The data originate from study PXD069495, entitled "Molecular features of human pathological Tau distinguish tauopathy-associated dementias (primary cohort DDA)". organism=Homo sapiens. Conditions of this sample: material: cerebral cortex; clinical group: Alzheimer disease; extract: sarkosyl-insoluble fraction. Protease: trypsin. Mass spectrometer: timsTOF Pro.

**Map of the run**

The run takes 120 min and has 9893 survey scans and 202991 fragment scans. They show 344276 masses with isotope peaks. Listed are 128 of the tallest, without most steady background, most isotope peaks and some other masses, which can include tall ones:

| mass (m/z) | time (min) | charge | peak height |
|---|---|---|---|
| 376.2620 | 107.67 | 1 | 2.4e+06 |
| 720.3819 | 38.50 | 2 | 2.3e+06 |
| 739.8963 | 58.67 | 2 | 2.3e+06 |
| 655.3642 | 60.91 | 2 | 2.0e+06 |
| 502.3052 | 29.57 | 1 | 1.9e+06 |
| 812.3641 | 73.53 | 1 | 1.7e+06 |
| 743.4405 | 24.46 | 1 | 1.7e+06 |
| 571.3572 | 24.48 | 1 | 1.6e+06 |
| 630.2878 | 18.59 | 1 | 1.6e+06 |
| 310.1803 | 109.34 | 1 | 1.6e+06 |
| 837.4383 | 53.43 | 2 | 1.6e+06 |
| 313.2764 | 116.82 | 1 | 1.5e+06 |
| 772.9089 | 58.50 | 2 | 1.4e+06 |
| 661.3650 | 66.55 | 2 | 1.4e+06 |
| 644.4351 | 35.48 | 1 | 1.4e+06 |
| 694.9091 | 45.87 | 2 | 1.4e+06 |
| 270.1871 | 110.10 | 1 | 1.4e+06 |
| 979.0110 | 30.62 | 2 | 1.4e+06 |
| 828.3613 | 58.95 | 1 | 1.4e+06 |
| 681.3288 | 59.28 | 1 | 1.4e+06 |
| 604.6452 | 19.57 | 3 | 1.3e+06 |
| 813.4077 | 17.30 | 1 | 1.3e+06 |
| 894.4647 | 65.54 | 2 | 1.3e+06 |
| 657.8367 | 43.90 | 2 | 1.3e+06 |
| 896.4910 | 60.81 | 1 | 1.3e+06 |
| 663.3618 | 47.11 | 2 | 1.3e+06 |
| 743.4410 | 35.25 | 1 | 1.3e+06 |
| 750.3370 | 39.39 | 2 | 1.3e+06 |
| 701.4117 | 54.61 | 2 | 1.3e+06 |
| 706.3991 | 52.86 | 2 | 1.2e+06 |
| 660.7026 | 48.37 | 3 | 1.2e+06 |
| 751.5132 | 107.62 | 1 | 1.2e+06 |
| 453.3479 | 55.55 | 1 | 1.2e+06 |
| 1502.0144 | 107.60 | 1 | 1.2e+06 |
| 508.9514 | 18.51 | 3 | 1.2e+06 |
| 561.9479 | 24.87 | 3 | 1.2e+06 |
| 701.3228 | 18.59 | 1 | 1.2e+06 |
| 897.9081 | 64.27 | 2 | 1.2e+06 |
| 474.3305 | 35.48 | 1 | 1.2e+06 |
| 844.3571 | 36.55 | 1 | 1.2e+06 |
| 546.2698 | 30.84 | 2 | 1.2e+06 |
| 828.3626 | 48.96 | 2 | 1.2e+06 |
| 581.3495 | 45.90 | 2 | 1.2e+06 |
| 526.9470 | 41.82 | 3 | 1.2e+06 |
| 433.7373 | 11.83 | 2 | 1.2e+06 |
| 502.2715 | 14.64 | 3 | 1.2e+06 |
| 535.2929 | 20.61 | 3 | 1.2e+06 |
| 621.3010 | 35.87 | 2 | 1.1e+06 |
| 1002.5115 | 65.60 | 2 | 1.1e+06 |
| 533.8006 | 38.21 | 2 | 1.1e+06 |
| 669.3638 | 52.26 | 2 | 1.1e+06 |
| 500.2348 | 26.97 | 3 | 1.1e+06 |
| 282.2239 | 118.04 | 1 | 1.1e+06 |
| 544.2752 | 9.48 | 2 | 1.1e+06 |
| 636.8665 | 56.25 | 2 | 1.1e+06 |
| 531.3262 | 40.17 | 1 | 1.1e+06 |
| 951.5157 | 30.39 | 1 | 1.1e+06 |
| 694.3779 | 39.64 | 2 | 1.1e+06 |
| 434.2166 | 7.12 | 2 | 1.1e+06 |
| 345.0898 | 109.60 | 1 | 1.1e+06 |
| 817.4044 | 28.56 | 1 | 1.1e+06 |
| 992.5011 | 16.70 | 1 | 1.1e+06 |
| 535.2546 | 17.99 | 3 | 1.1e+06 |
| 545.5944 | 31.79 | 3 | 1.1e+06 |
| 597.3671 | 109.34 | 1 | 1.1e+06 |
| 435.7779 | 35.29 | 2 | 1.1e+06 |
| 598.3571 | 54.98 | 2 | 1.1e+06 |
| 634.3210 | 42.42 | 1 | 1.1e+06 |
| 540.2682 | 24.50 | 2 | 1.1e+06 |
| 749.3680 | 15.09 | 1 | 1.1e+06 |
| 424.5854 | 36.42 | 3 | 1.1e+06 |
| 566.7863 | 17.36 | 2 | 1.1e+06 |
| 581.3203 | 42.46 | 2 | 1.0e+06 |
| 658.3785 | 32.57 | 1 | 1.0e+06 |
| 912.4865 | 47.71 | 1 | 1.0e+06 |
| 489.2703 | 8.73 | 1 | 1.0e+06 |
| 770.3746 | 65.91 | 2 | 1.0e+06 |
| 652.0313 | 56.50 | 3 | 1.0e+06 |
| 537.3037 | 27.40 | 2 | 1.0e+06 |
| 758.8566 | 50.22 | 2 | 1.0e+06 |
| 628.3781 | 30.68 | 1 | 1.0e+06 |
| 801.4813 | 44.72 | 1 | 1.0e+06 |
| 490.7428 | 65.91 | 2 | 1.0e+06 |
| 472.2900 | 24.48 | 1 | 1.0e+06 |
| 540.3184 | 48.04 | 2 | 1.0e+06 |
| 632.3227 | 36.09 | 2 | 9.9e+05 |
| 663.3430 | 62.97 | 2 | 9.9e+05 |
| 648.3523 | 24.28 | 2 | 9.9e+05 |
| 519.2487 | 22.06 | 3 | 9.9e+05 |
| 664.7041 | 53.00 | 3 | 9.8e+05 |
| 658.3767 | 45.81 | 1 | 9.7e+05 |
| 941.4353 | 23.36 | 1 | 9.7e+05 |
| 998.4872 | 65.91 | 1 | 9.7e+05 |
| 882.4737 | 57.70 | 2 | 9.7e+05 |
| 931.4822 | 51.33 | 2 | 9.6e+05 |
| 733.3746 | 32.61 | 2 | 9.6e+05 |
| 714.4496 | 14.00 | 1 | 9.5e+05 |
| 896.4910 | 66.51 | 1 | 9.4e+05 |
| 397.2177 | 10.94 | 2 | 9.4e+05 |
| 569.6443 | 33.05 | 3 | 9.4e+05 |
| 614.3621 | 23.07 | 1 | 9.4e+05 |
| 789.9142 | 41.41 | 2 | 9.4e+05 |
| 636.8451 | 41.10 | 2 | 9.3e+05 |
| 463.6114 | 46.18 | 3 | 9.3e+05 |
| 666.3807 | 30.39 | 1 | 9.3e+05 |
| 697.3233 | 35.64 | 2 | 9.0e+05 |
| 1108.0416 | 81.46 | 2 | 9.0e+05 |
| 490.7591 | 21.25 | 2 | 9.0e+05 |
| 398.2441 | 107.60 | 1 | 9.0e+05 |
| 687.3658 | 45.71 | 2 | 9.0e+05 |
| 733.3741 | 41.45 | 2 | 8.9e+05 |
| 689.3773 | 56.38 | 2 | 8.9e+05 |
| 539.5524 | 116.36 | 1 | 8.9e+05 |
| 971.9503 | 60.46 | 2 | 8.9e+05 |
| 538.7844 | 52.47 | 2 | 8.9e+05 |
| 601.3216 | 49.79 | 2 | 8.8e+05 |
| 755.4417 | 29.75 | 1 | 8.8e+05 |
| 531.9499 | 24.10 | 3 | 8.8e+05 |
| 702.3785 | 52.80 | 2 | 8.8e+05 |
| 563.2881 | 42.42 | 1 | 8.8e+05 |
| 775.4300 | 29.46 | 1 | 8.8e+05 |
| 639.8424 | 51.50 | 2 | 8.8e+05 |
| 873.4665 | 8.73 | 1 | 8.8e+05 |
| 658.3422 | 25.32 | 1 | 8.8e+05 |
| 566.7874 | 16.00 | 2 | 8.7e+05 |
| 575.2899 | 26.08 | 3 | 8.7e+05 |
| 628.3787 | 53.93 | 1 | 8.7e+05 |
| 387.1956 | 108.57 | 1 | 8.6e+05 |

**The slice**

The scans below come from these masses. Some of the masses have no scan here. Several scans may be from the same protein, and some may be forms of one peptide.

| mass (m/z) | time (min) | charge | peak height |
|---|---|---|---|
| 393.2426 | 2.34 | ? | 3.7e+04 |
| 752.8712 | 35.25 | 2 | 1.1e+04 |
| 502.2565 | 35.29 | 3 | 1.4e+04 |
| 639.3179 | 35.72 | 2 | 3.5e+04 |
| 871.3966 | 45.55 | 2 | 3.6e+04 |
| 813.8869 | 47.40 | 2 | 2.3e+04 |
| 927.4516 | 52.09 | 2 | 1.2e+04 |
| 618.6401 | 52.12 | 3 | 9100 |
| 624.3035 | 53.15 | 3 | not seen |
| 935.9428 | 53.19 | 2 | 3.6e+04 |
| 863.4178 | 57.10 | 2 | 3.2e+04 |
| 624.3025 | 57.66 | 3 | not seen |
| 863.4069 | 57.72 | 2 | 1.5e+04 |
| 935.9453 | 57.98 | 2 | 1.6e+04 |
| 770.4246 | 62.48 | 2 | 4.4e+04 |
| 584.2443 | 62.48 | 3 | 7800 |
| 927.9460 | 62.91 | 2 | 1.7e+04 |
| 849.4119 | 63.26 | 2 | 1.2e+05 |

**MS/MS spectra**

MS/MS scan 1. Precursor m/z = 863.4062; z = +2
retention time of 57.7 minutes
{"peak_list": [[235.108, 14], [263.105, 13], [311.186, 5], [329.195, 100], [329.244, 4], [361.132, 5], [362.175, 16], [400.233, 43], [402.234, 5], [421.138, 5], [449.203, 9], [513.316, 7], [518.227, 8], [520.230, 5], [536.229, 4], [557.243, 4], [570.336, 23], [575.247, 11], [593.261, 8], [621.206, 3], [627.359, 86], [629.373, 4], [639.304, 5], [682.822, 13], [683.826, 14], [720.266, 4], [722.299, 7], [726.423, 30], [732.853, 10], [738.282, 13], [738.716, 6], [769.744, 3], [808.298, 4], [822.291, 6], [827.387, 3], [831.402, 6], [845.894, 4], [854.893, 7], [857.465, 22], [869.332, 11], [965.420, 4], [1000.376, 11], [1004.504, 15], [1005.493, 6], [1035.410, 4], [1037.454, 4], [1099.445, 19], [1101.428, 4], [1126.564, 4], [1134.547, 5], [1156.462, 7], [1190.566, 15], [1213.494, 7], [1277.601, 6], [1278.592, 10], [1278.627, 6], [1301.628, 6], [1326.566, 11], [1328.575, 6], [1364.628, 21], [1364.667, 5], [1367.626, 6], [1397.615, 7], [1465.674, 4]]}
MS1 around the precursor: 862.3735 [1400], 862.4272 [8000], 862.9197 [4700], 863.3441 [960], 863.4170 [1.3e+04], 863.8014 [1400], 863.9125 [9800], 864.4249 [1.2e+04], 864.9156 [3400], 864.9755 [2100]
Candidates: {"[Formyl]-SYVSSGEMMVGGLAPGR": 0.45, "SYVSS[Formyl]GEMMVGGLAPGR": 0.15, "SYVS[Formyl]SGEMMVGGLAPGR": 0.15, "S[Formyl]YVSSGEMMVGGLAPGR": 0.10, "other": 0.15}
Same sequence; the site is what is uncertain.
From: Glial fibrillary acidic protein (GFAP, P14136), if the peptide is right
Fragment ions (best match): {"y3": 329.195, "y7": 627.359, "y4": 400.233, "y8": 726.423, "y6": 570.336, "y9": 857.465, "b10": 1099.445, "b7": 738.282, "b8": 869.332, "b13": 1326.566, "b9": 1000.376, "y5": 513.316, "b12": 1213.494, "b11": 1156.462, "parent-17(2+)": 854.893, "b14": 1397.615}

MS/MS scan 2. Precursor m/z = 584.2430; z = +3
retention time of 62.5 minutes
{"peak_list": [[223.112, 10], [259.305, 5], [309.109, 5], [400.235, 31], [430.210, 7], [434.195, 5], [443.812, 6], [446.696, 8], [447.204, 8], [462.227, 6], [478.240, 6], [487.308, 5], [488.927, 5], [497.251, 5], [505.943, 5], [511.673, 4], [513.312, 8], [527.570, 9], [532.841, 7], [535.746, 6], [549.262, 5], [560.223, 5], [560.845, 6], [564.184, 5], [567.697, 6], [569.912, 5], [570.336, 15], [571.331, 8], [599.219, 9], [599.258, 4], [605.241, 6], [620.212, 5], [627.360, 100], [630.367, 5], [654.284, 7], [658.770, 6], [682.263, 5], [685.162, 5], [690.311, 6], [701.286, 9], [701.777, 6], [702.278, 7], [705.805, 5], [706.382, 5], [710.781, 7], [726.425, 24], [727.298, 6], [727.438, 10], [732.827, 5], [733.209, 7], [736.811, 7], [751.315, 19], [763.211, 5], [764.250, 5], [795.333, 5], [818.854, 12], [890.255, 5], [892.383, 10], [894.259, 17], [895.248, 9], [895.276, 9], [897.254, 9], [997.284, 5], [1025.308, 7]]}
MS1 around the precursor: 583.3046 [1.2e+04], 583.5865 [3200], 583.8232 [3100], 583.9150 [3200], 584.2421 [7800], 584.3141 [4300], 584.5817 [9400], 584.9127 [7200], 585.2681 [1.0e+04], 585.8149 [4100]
Candidates: {"SYVSSGEMMVGGLAPGR, carrying an iron(III) ion in place of three protons (+52.911 Da) at an undetermined site": 0.90}
From: Glial fibrillary acidic protein (GFAP, P14136)
Fragment ions: {"y7": 627.360, "y4": 400.235, "y8": 726.425, "b8": 894.259, "y6": 570.336, "a2": 223.112, "y14(2+)": 701.286, "y5": 513.312, "b9": 1025.308, "y12-18(2+)": 605.241, "b7": 763.211}

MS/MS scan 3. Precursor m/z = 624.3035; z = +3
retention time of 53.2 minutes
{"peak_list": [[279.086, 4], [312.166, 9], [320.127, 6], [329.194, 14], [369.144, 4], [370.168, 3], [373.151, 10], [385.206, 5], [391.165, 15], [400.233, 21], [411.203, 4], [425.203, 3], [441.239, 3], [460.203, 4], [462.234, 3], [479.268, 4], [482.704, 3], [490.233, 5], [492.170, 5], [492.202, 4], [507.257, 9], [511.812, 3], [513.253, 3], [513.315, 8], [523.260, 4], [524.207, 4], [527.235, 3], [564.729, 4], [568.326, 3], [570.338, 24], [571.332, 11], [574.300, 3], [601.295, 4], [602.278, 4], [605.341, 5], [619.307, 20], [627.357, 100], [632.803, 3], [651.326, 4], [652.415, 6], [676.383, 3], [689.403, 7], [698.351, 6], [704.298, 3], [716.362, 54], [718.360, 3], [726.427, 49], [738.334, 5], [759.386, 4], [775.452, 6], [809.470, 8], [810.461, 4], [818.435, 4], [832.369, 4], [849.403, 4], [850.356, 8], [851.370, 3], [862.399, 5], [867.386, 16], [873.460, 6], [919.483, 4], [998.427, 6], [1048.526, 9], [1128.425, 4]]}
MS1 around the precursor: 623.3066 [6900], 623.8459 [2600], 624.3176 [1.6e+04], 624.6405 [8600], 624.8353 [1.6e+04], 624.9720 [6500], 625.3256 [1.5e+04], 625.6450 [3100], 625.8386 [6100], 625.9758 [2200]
Compared with scan 2, this peptide measures about 120.18 Da heavier. The peaks in common include that scan's y4, y5, y6, y7 and y8.
Candidates: {"R[Deamidated]SYVSSGEMM[Oxidation]VGGLAPGR": 0.85, "other": 0.15}
From: Glial fibrillary acidic protein (GFAP, P14136)
Fragment ions: {"y7": 627.357, "y8": 726.427, "y6": 570.338, "y4": 400.233, "b8": 867.386, "b3-17": 391.165, "y3": 329.194, "y3-17": 312.166, "b4": 507.257, "y5": 513.315, "b8-17": 850.356, "b9": 998.427, "y9": 873.460, "b4-17": 490.233, "internal-MM[Oxidation]": 279.086}

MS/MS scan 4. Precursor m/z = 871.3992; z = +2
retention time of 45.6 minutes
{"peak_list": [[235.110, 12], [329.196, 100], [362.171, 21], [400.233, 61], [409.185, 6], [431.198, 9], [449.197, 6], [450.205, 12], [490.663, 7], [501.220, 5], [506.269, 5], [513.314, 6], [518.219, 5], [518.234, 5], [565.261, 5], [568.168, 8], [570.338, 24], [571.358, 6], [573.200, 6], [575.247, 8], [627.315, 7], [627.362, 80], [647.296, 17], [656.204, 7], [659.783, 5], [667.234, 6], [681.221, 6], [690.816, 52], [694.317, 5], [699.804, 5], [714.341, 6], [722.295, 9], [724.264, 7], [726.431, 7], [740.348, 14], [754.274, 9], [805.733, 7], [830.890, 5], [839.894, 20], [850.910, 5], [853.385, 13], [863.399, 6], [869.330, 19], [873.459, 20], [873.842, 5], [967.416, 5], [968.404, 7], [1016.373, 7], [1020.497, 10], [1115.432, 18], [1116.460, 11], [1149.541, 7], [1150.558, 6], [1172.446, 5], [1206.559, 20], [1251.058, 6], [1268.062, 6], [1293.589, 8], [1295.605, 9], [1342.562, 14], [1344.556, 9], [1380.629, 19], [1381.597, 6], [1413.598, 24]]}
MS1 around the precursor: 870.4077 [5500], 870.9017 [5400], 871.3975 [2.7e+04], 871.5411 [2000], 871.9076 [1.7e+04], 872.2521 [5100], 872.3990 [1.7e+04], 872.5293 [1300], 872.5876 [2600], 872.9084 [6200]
Candidates: {"[Formyl]-SYVSSGEMM[Oxidation]VGGLAPGR": 0.30, "other": 0.70}
From: Glial fibrillary acidic protein (GFAP, P14136), if the peptide is right
Fragment ions: {"y3": 329.196, "y7": 627.362, "y4": 400.233, "y6": 570.338, "b14": 1413.598, "y9": 873.459, "b8": 869.330, "b10": 1115.432, "b13": 1342.562, "y8": 726.431, "b9": 1016.373, "y5": 513.314, "b11": 1172.446}

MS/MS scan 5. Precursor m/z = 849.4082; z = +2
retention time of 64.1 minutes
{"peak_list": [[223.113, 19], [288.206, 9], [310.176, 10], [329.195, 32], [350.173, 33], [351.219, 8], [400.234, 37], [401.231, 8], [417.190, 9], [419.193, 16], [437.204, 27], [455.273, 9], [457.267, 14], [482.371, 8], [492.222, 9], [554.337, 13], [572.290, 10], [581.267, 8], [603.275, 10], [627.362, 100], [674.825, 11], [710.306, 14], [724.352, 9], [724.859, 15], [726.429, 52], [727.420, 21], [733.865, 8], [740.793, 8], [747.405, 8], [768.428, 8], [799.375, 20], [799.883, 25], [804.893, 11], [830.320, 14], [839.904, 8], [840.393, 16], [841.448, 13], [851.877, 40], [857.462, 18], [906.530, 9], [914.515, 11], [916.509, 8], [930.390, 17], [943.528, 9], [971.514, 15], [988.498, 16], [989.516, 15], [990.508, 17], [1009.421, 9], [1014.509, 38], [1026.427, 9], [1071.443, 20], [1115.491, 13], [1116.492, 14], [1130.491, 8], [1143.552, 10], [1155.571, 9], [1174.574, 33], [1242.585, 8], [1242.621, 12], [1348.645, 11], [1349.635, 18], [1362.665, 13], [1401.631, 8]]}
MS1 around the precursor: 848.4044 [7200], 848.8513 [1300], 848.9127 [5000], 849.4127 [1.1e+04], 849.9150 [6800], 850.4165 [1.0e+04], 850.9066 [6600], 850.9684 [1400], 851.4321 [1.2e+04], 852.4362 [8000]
Against scan 2, this peptide measures about 52.91 Da lighter. Shared peaks include scan 2's y4, y7 and y8. Moved by the same mass, divided by the ion's charge: that scan's b7 to 710.306, y14(2+) to 674.825.
Candidates: {"SYVSSGEMMVGGLAPGR": 0.99}
From: Glial fibrillary acidic protein (GFAP, P14136)
Fragment ions: {"y7": 627.362, "y8": 726.429, "y4": 400.234, "y12": 1174.574, "b3": 350.173, "y3": 329.195, "b4": 437.204, "b10": 1071.443, "a2": 223.113, "y9": 857.462, "parent-18(2+)": 840.393, "b4-18": 419.193, "y10": 988.498, "y15(2+) M+1": 724.859, "b7": 710.306, "y14": 1348.645, "y14(2+)": 674.825, "y15(2+)": 724.352, "b6": 581.267}

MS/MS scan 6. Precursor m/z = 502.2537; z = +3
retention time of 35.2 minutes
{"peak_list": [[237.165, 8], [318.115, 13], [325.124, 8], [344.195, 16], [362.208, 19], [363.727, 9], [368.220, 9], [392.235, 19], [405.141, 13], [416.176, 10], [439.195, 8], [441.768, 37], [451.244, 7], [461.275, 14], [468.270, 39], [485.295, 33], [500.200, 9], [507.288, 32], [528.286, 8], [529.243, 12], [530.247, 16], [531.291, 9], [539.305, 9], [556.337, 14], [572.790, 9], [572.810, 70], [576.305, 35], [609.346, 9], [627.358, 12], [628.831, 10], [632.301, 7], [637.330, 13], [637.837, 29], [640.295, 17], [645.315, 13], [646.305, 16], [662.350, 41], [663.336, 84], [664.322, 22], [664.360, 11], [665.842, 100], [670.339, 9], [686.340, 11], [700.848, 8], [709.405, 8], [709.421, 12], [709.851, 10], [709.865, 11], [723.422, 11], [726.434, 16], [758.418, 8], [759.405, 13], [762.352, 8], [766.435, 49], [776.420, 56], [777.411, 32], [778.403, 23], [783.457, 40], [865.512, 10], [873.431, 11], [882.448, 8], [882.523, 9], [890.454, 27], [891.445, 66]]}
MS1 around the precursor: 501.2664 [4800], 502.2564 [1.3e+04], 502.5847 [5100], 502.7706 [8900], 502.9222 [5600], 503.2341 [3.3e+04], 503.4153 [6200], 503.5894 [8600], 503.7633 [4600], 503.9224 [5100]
Candidates: {"SSGEMMVGGLAPGRR": 0.99}
From: Glial fibrillary acidic protein (GFAP, P14136)
Fragment ions: {"y13(2+)": 665.842, "y11(2+)": 572.810, "y8-17": 766.435, "y8": 783.457, "y4-17": 468.270, "y9(2+)": 441.768, "y4": 485.295, "y10(2+)": 507.288, "y8(2+)": 392.235, "y7": 726.434, "y5": 556.337, "internal-GEM": 318.115, "y12(2+)": 637.330, "y9-17": 865.512, "y7(2+)": 363.727, "y9": 882.523, "y5-17": 539.305, "y14-17(2+)": 700.848, "y7-17": 709.405}

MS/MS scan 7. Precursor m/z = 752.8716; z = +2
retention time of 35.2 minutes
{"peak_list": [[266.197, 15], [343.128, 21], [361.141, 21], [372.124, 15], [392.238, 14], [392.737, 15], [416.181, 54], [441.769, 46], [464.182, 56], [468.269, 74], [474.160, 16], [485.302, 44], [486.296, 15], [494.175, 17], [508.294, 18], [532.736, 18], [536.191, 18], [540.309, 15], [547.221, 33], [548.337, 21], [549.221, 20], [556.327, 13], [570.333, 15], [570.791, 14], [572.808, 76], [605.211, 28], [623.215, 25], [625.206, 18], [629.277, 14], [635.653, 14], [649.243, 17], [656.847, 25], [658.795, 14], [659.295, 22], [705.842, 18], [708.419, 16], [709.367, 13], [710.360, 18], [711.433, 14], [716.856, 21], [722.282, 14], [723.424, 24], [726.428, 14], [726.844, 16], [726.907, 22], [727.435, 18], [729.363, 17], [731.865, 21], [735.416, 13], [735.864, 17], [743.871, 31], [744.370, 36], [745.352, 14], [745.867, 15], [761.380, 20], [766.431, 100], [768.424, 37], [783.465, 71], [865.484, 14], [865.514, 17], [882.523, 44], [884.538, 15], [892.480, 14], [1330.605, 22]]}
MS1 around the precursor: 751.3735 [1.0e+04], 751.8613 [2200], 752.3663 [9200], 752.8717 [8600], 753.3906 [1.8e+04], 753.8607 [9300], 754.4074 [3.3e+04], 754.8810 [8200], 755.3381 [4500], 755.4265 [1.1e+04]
The same neutral mass as scan 6, in a different charge state and at about the same time. The peaks in common include scan 6's y4, y5, y7, y8, y8(2+), y9, y9(2+) and y11(2+).
Candidates: {"SSGEMMVGGLAPGRR": 0.99}
From: Glial fibrillary acidic protein (GFAP, P14136)
Fragment ions: {"y8-17": 766.431, "y11(2+)": 572.808, "y4-17": 468.269, "y8": 783.465, "y9(2+)": 441.769, "y9": 882.523, "y4": 485.302, "parent-17(2+)": 744.370, "parent-18(2+)": 743.871, "b6-18": 605.211, "y13-18(2+)": 656.847, "b6": 623.215, "b14": 1330.605, "b4-18": 343.128, "b4": 361.141, "y9-17": 865.514, "b5-18": 474.160, "y7": 726.428, "y8(2+)": 392.238, "b7": 722.282, "y14(2+)": 709.367, "y5": 556.327}

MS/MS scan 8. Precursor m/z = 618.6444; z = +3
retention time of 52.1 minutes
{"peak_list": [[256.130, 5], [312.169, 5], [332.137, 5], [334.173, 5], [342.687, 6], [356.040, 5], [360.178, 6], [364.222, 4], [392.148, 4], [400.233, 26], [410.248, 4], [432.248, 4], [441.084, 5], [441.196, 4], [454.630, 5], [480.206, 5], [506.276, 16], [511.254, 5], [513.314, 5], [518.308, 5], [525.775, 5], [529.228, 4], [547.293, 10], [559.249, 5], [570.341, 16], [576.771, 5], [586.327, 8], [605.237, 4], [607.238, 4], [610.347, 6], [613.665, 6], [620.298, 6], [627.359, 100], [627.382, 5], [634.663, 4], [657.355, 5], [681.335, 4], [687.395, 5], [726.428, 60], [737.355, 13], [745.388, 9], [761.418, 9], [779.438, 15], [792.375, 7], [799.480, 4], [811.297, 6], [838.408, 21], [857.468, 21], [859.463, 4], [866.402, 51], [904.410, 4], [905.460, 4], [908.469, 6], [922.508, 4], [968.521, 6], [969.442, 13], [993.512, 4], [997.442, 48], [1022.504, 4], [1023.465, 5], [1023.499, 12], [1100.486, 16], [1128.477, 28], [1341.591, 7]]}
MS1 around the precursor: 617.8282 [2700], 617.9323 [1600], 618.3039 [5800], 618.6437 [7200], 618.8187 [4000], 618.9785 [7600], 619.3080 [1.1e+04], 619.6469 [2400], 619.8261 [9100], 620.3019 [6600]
Compared with scan 5, this peptide measures about 156.11 Da heavier. The peaks in common include that scan's y4, y7, y8 and y9. Moved by the same mass: scan 5's b3 to 506.276 (b4 here), b7 to 866.402 (b8 here).
Candidates: {"RSYVSSGEMMVGGLAPGR": 0.99}
From: Glial fibrillary acidic protein (GFAP, P14136)
Fragment ions: {"y7": 627.359, "y8": 726.428, "b8": 866.402, "b9": 997.442, "b10": 1128.477, "y4": 400.233, "y9": 857.468, "a8": 838.408, "a10": 1100.486, "y6": 570.341, "b4": 506.276, "b7": 737.355, "a9": 969.442, "b13": 1341.591, "b7-18(2+)": 360.178, "y3-17": 312.169, "y5": 513.314}

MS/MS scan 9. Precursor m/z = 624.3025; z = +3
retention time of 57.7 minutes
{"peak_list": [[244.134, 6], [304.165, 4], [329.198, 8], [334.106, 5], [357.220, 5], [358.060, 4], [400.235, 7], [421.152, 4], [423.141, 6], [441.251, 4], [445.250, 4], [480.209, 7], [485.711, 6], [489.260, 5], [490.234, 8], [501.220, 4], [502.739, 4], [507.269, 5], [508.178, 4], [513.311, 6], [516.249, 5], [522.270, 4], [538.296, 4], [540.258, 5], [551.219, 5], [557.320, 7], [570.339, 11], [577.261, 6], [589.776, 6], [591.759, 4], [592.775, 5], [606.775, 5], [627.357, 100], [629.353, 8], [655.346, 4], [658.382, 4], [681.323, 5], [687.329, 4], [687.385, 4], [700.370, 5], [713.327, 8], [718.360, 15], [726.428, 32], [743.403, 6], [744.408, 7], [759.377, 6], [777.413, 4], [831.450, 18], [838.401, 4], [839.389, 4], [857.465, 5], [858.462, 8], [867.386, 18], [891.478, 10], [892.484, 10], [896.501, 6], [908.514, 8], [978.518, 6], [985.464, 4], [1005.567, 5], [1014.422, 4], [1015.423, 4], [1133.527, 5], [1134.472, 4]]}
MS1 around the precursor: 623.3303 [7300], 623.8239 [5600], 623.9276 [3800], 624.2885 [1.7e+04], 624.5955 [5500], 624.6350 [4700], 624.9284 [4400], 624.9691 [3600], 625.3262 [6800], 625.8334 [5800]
The same precursor as scan 3, but 5 min later. A modification may sit on another residue here, which would move the fragments between the two sites. The peaks in common include scan 3's b8, y3, y4, y5, y6, y7 and y8.
Candidates: {"R[Deamidated]SYVSSGEM[Oxidation]MVGGLAPGR": 0.65, "other": 0.35}
From: Glial fibrillary acidic protein (GFAP, P14136), if the peptide is right
Fragment ions: {"y7": 627.357, "y8": 726.428, "b8": 867.386, "y6": 570.339, "y3": 329.198, "b4-17": 490.234, "y4": 400.235, "b5-17": 577.261, "y5": 513.311, "internal-GEM[Oxidation]": 334.106, "y9": 857.465, "y11": 1133.527, "b6": 681.323, "b9": 1014.422, "b9 M+1": 1015.423, "a8": 839.389}

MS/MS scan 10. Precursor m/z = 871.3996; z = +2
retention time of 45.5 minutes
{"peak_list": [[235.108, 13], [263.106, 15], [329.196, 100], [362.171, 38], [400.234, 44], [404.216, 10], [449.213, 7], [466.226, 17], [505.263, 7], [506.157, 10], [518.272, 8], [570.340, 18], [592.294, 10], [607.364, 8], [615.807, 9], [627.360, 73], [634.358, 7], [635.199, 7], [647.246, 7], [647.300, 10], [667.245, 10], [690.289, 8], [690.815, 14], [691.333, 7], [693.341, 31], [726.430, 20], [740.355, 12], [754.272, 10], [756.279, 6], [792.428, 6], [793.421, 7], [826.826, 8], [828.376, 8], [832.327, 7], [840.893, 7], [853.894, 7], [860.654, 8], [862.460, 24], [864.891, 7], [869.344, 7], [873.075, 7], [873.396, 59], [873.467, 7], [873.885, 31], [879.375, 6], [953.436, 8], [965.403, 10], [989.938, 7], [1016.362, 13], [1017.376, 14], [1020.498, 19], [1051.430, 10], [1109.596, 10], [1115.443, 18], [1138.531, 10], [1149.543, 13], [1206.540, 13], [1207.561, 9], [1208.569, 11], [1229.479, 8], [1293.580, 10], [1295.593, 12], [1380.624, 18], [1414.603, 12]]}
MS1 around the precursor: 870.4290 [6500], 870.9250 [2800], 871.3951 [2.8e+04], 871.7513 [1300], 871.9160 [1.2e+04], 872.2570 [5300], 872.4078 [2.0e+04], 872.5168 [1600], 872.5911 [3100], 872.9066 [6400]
Candidates: {"[Formyl]-SYVSSGEMM[Oxidation]VGGLAPGR": 0.30, "other": 0.70}
From: Glial fibrillary acidic protein (GFAP, P14136), if the peptide is right
Fragment ions: {"y3": 329.196, "y7": 627.360, "y4": 400.234, "y8": 726.430, "y6": 570.340, "b10": 1115.443, "b12": 1229.479, "y9": 873.467, "b8": 869.344}

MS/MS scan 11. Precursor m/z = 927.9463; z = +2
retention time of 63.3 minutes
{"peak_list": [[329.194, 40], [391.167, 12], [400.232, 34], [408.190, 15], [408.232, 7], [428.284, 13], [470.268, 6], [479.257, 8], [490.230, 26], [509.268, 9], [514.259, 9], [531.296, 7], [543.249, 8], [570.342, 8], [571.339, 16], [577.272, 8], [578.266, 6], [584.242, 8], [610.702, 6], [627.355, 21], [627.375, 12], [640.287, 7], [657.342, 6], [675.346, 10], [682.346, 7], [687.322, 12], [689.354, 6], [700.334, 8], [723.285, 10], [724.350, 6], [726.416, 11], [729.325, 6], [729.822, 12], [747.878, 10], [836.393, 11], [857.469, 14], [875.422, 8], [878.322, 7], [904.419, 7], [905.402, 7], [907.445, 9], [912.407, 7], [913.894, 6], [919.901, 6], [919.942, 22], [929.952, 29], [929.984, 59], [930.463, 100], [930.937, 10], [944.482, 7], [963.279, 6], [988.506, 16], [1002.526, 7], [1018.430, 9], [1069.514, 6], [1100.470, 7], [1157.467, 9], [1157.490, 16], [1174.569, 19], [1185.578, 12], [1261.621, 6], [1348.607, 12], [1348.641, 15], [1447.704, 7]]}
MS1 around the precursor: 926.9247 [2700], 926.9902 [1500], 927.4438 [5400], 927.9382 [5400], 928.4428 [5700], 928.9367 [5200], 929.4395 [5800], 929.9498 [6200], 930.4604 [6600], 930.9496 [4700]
Compared with scan 8, the neutral mass is about 0.97 Da heavier. The peaks in common include scan 8's y4, y6, y7, y8 and y9.
Candidates: {"R[Deamidated]SYVSSGEMMVGGLAPGR": 0.90}
From: Glial fibrillary acidic protein (GFAP, P14136)
Fragment ions: {"y3": 329.194, "y4": 400.232, "b4-17": 490.230, "y7": 627.355, "y12": 1174.569, "y10": 988.506, "y14": 1348.641, "b3": 408.190, "y9": 857.469, "b3-17": 391.167, "y8": 726.416, "b5-17": 577.272, "y6": 570.342, "y15": 1447.704, "y15(2+)": 724.350, "y13": 1261.621}

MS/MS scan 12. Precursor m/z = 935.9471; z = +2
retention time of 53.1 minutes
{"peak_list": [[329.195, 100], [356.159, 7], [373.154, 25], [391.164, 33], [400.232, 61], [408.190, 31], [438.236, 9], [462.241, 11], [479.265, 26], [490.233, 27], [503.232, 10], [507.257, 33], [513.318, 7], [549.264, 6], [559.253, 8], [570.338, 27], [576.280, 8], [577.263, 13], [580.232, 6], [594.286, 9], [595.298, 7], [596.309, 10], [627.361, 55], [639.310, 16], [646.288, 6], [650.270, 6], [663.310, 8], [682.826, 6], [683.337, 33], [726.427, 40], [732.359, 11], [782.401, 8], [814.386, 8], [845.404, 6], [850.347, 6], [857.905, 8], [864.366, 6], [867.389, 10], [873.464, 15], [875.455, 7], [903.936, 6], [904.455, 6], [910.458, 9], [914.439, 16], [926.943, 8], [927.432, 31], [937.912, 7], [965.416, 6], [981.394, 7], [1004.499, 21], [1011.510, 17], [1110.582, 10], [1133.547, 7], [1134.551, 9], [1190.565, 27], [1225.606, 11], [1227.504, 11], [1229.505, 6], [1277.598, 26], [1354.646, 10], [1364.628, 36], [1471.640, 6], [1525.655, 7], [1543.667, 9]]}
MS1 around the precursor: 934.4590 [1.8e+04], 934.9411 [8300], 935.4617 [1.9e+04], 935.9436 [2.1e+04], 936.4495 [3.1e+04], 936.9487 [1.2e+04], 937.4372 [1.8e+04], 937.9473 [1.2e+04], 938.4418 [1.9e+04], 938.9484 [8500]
Same neutral mass as scan 3, at another charge and at about the same time. The peaks in common include that scan's b8, y3, y4, y5, y6, y7, y8 and y9.
Candidates: {"R[Deamidated]SYVSSGEMM[Oxidation]VGGLAPGR": 0.90}
From: Glial fibrillary acidic protein (GFAP, P14136)
Fragment ions: {"y3": 329.195, "y4": 400.232, "y7": 627.361, "y8": 726.427, "y14": 1364.628, "b3-17": 391.164, "b4": 507.257, "b3": 408.190, "parent-17(2+)": 927.432, "y6": 570.338, "b4-17": 490.233, "y12": 1190.565, "y13": 1277.598, "a4": 479.265, "y10": 1004.499, "y13(2+)": 639.310, "y9": 873.464, "b5-17": 577.263, "y15(2+)": 732.359, "b11-17": 1227.504, "b8": 867.389, "y11 M+1": 1134.551, "b5": 594.286, "parent-18(2+)": 926.943, "b6-18": 663.310, "b5-18": 576.280, "b15-17": 1525.655, "y11": 1133.547, "y5": 513.318, "b9-17": 981.394, "b14": 1471.640, "b8-17": 850.347, "y14(2+)": 682.826}

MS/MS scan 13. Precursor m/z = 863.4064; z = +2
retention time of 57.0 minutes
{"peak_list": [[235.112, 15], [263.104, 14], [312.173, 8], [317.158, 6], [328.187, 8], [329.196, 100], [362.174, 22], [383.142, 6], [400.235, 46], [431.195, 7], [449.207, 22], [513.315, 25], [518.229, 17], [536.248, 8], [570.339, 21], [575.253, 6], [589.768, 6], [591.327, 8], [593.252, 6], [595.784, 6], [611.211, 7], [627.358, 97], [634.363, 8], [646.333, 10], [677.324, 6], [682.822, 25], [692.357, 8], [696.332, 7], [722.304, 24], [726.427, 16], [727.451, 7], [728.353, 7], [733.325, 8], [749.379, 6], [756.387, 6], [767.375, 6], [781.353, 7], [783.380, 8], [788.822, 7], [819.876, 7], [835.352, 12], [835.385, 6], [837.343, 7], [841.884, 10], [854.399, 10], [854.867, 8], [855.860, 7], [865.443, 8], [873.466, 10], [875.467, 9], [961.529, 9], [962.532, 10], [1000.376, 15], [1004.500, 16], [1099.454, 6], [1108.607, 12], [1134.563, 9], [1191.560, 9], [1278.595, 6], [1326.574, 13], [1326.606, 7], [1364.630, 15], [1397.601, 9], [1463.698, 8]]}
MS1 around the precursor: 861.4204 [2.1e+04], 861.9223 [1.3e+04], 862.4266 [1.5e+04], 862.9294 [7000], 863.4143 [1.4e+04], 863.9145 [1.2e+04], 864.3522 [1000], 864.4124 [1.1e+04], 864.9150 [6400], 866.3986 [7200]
Candidates: {"[Formyl]-SYVSSGEMMVGGLAPGR": 0.20, "SYVSS[Formyl]GEMMVGGLAPGR": 0.05, "SYVS[Formyl]SGEMMVGGLAPGR": 0.05, "other": 0.70}
Same sequence; the site is what is uncertain.
From: Glial fibrillary acidic protein (GFAP, P14136), if the peptide is right
Fragment ions (best match): {"y3": 329.196, "y7": 627.358, "y4": 400.235, "y5": 513.315, "y6": 570.339, "y8": 726.427, "b9": 1000.376, "b13": 1326.574, "parent-18(2+)": 854.399, "b14": 1397.601, "y3-17": 312.173, "b10": 1099.454}

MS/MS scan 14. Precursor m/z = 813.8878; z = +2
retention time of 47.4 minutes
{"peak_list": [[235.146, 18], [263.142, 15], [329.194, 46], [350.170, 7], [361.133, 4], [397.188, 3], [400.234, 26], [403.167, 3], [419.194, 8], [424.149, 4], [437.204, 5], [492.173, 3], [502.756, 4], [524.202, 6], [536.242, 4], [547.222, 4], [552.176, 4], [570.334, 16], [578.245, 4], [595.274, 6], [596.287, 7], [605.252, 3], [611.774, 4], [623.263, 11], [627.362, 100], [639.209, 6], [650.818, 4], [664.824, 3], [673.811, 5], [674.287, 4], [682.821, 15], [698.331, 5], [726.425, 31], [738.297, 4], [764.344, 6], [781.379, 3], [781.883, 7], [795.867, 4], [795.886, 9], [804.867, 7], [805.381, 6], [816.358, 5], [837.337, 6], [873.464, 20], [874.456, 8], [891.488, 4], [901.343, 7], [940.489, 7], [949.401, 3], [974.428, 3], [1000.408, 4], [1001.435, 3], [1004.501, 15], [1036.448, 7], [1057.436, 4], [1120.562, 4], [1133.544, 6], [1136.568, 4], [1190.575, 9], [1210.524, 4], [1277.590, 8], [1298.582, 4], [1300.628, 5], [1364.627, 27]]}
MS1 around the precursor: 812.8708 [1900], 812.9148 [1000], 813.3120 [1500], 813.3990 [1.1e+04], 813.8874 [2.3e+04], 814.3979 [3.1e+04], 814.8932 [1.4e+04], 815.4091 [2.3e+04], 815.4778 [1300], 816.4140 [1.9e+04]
Compared with scan 5, this peptide measures about 71.04 Da lighter. Shared peaks include scan 5's y3, y4, y7 and y8. Shifted by that mass: that scan's b10 to 1000.408 (b9 here), y14 to 1277.590 (y13 here).
Candidates: {"YVSSGEMM[Oxidation]VGGLAPGR": 0.98}
From: Glial fibrillary acidic protein (GFAP, P14136)
Fragment ions: {"y7": 627.362, "y3": 329.194, "y8": 726.425, "y14": 1364.627, "y4": 400.234, "y9": 873.464, "a2": 235.146, "y6": 570.334, "y10": 1004.501, "b2": 263.142, "y14(2+)": 682.821, "b6": 623.263, "y12": 1190.575, "b4-18": 419.194, "y13": 1277.590, "b3": 350.170, "parent-18(2+)": 804.867, "b8": 901.343, "parent-64(2+)": 781.883, "a6": 595.274, "parent-17(2+)": 805.381, "y11": 1133.544, "y14-18(2+)": 673.811, "b4": 437.204, "y14-64": 1300.628, "b10": 1057.436, "b13": 1298.582, "y14-64(2+)": 650.818, "b9": 1000.408, "internal-SSGE": 361.133, "y10(2+)": 502.756, "b6-18": 605.252}

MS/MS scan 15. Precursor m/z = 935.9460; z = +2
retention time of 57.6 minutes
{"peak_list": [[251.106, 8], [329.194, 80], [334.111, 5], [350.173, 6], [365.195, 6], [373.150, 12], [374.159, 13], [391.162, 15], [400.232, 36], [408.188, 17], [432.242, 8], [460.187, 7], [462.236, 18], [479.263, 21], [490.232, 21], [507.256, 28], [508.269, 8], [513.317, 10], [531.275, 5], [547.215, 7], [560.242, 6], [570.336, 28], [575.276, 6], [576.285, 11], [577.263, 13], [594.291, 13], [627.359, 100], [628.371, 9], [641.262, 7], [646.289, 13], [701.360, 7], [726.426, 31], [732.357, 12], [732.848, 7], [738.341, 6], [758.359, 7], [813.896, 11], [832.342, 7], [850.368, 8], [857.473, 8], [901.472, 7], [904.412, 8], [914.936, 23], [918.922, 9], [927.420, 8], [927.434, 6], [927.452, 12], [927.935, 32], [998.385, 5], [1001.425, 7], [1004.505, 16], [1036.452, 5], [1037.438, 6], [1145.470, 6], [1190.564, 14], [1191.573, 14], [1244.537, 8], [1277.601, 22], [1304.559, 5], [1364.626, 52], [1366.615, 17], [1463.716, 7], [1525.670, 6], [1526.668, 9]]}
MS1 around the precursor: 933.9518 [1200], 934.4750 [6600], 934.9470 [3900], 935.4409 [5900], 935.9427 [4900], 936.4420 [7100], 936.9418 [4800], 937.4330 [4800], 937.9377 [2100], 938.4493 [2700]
Same precursor as scan 12, but 4 min later. A modification may sit on another residue here, which would move the fragments between the two sites. The peaks in common include scan 12's y6, y7, y8, y10, y12, y13, y14 and y15(2+).
Candidates: {"R[Deamidated]SYVSSGEM[Oxidation]MVGGLAPGR": 0.85, "other": 0.15}
From: Glial fibrillary acidic protein (GFAP, P14136)
Fragment ions: {"y7": 627.359, "y3": 329.194, "y14": 1364.626, "y4": 400.232, "y8": 726.426, "b4": 507.256, "y6": 570.336, "y13": 1277.601, "a4": 479.263, "b4-17": 490.232, "b3": 408.188, "y10": 1004.505, "b3-17": 391.162, "y12 M+1": 1191.573, "y12": 1190.564, "b5-17": 577.263, "b5": 594.291, "y15(2+)": 732.357, "y16(2+)": 813.896, "b5-18": 576.285, "y5": 513.317, "b15-17 M+1": 1526.668, "y9": 857.473, "b8-17": 850.368, "b11": 1244.537, "internal-SY": 251.106, "y15": 1463.716, "b7": 738.341, "b15-17": 1525.670, "b10": 1145.470, "internal-SYV": 350.173, "parent-17(2+)": 927.434, "internal-GEM[Oxidation]": 334.111}

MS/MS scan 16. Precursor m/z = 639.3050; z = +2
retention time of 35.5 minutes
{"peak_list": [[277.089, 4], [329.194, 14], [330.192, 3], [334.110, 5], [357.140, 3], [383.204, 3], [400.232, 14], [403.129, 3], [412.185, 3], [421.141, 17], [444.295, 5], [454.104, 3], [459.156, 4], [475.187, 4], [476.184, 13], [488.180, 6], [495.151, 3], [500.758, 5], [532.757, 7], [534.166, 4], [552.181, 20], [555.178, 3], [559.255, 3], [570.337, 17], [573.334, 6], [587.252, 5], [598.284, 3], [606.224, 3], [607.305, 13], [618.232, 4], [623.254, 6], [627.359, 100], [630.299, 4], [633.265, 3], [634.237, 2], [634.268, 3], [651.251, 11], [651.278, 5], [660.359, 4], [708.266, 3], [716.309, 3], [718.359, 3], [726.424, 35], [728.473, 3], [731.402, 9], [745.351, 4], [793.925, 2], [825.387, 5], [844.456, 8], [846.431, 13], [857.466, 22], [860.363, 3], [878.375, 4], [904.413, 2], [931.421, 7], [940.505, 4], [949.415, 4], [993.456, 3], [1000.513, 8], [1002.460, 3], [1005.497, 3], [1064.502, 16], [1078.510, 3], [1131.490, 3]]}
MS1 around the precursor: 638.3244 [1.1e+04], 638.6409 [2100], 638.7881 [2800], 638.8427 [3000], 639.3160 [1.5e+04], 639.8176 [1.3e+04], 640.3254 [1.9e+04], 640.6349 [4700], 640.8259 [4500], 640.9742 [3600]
Relative to scan 14, this peptide measures about 349.17 Da lighter. Shared peaks include that scan's y3, y4, y6, y7 and y8. Moved by the same mass: that scan's b8 to 552.181 (b5 here), b9 to 651.251 (b6 here), b10 to 708.266 (b7 here), b13 to 949.415 (b10 here).
Candidates: {"SGEM[Oxidation]MVGGLAPGR": 0.99}
From: Glial fibrillary acidic protein (GFAP, P14136)
Fragment ions: {"y7": 627.359, "y8": 726.424, "y9": 857.466, "b5": 552.181, "y6": 570.337, "b4": 421.141, "y3": 329.194, "y4": 400.232, "parent-64(2+)": 607.305, "b6": 651.251, "a6": 623.254, "b5-64": 488.180, "b6-64": 587.252, "internal-GEM[Oxidation]": 334.110, "b9": 878.375, "parent-18(2+)": 630.299, "b10": 949.415, "b5-18": 534.166, "y10-64": 940.505, "b4-64": 357.140, "y4-17": 383.204, "b9-18": 860.363, "b4-18": 403.129, "b7": 708.266}

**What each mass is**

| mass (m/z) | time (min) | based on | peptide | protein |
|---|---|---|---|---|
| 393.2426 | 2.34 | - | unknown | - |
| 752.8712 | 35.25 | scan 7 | SSGEMMVGGLAPGRR | GFAP |
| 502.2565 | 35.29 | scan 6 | SSGEMMVGGLAPGRR | GFAP |
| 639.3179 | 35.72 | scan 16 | SGEM[Oxidation]MVGGLAPGR | GFAP |
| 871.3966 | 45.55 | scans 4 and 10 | [Formyl]-SYVSSGEMM[Oxidation]VGGLAPGR (only a guess) | GFAP, if the peptide is right |
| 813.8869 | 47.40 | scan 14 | YVSSGEMM[Oxidation]VGGLAPGR | GFAP |
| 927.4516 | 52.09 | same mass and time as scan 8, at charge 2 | RSYVSSGEMMVGGLAPGR | GFAP |
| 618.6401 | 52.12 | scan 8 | RSYVSSGEMMVGGLAPGR | GFAP |
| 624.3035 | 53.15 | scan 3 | R[Deamidated]SYVSSGEMM[Oxidation]VGGLAPGR | GFAP |
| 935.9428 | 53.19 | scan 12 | R[Deamidated]SYVSSGEMM[Oxidation]VGGLAPGR | GFAP |
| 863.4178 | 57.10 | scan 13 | [Formyl]-SYVSSGEMMVGGLAPGR (only a guess) | GFAP, if the peptide is right |
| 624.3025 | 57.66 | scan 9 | R[Deamidated]SYVSSGEM[Oxidation]MVGGLAPGR (uncertain) | GFAP, if the peptide is right |
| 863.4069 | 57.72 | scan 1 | [Formyl]-SYVSSGEMMVGGLAPGR (only a guess) | GFAP, if the peptide is right |
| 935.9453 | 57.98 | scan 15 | R[Deamidated]SYVSSGEM[Oxidation]MVGGLAPGR | GFAP |
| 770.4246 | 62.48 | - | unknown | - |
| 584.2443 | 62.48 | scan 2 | SYVSSGEMMVGGLAPGR, carrying an iron(III) ion in place of three protons (+52.911 Da) at an undetermined site | GFAP |
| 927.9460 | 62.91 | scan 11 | R[Deamidated]SYVSSGEMMVGGLAPGR | GFAP |
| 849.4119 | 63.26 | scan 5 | SYVSSGEMMVGGLAPGR | GFAP |

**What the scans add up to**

- Scans 2, 3, 5, 6, 7, 8, 11, 12, 14, 15 and 16: 5 peptides of Glial fibrillary acidic protein (GFAP, P14136). These scans cover residues 12-30 of its 432 residues. Scans 1, 4, 9, 10 and 13 may belong here too.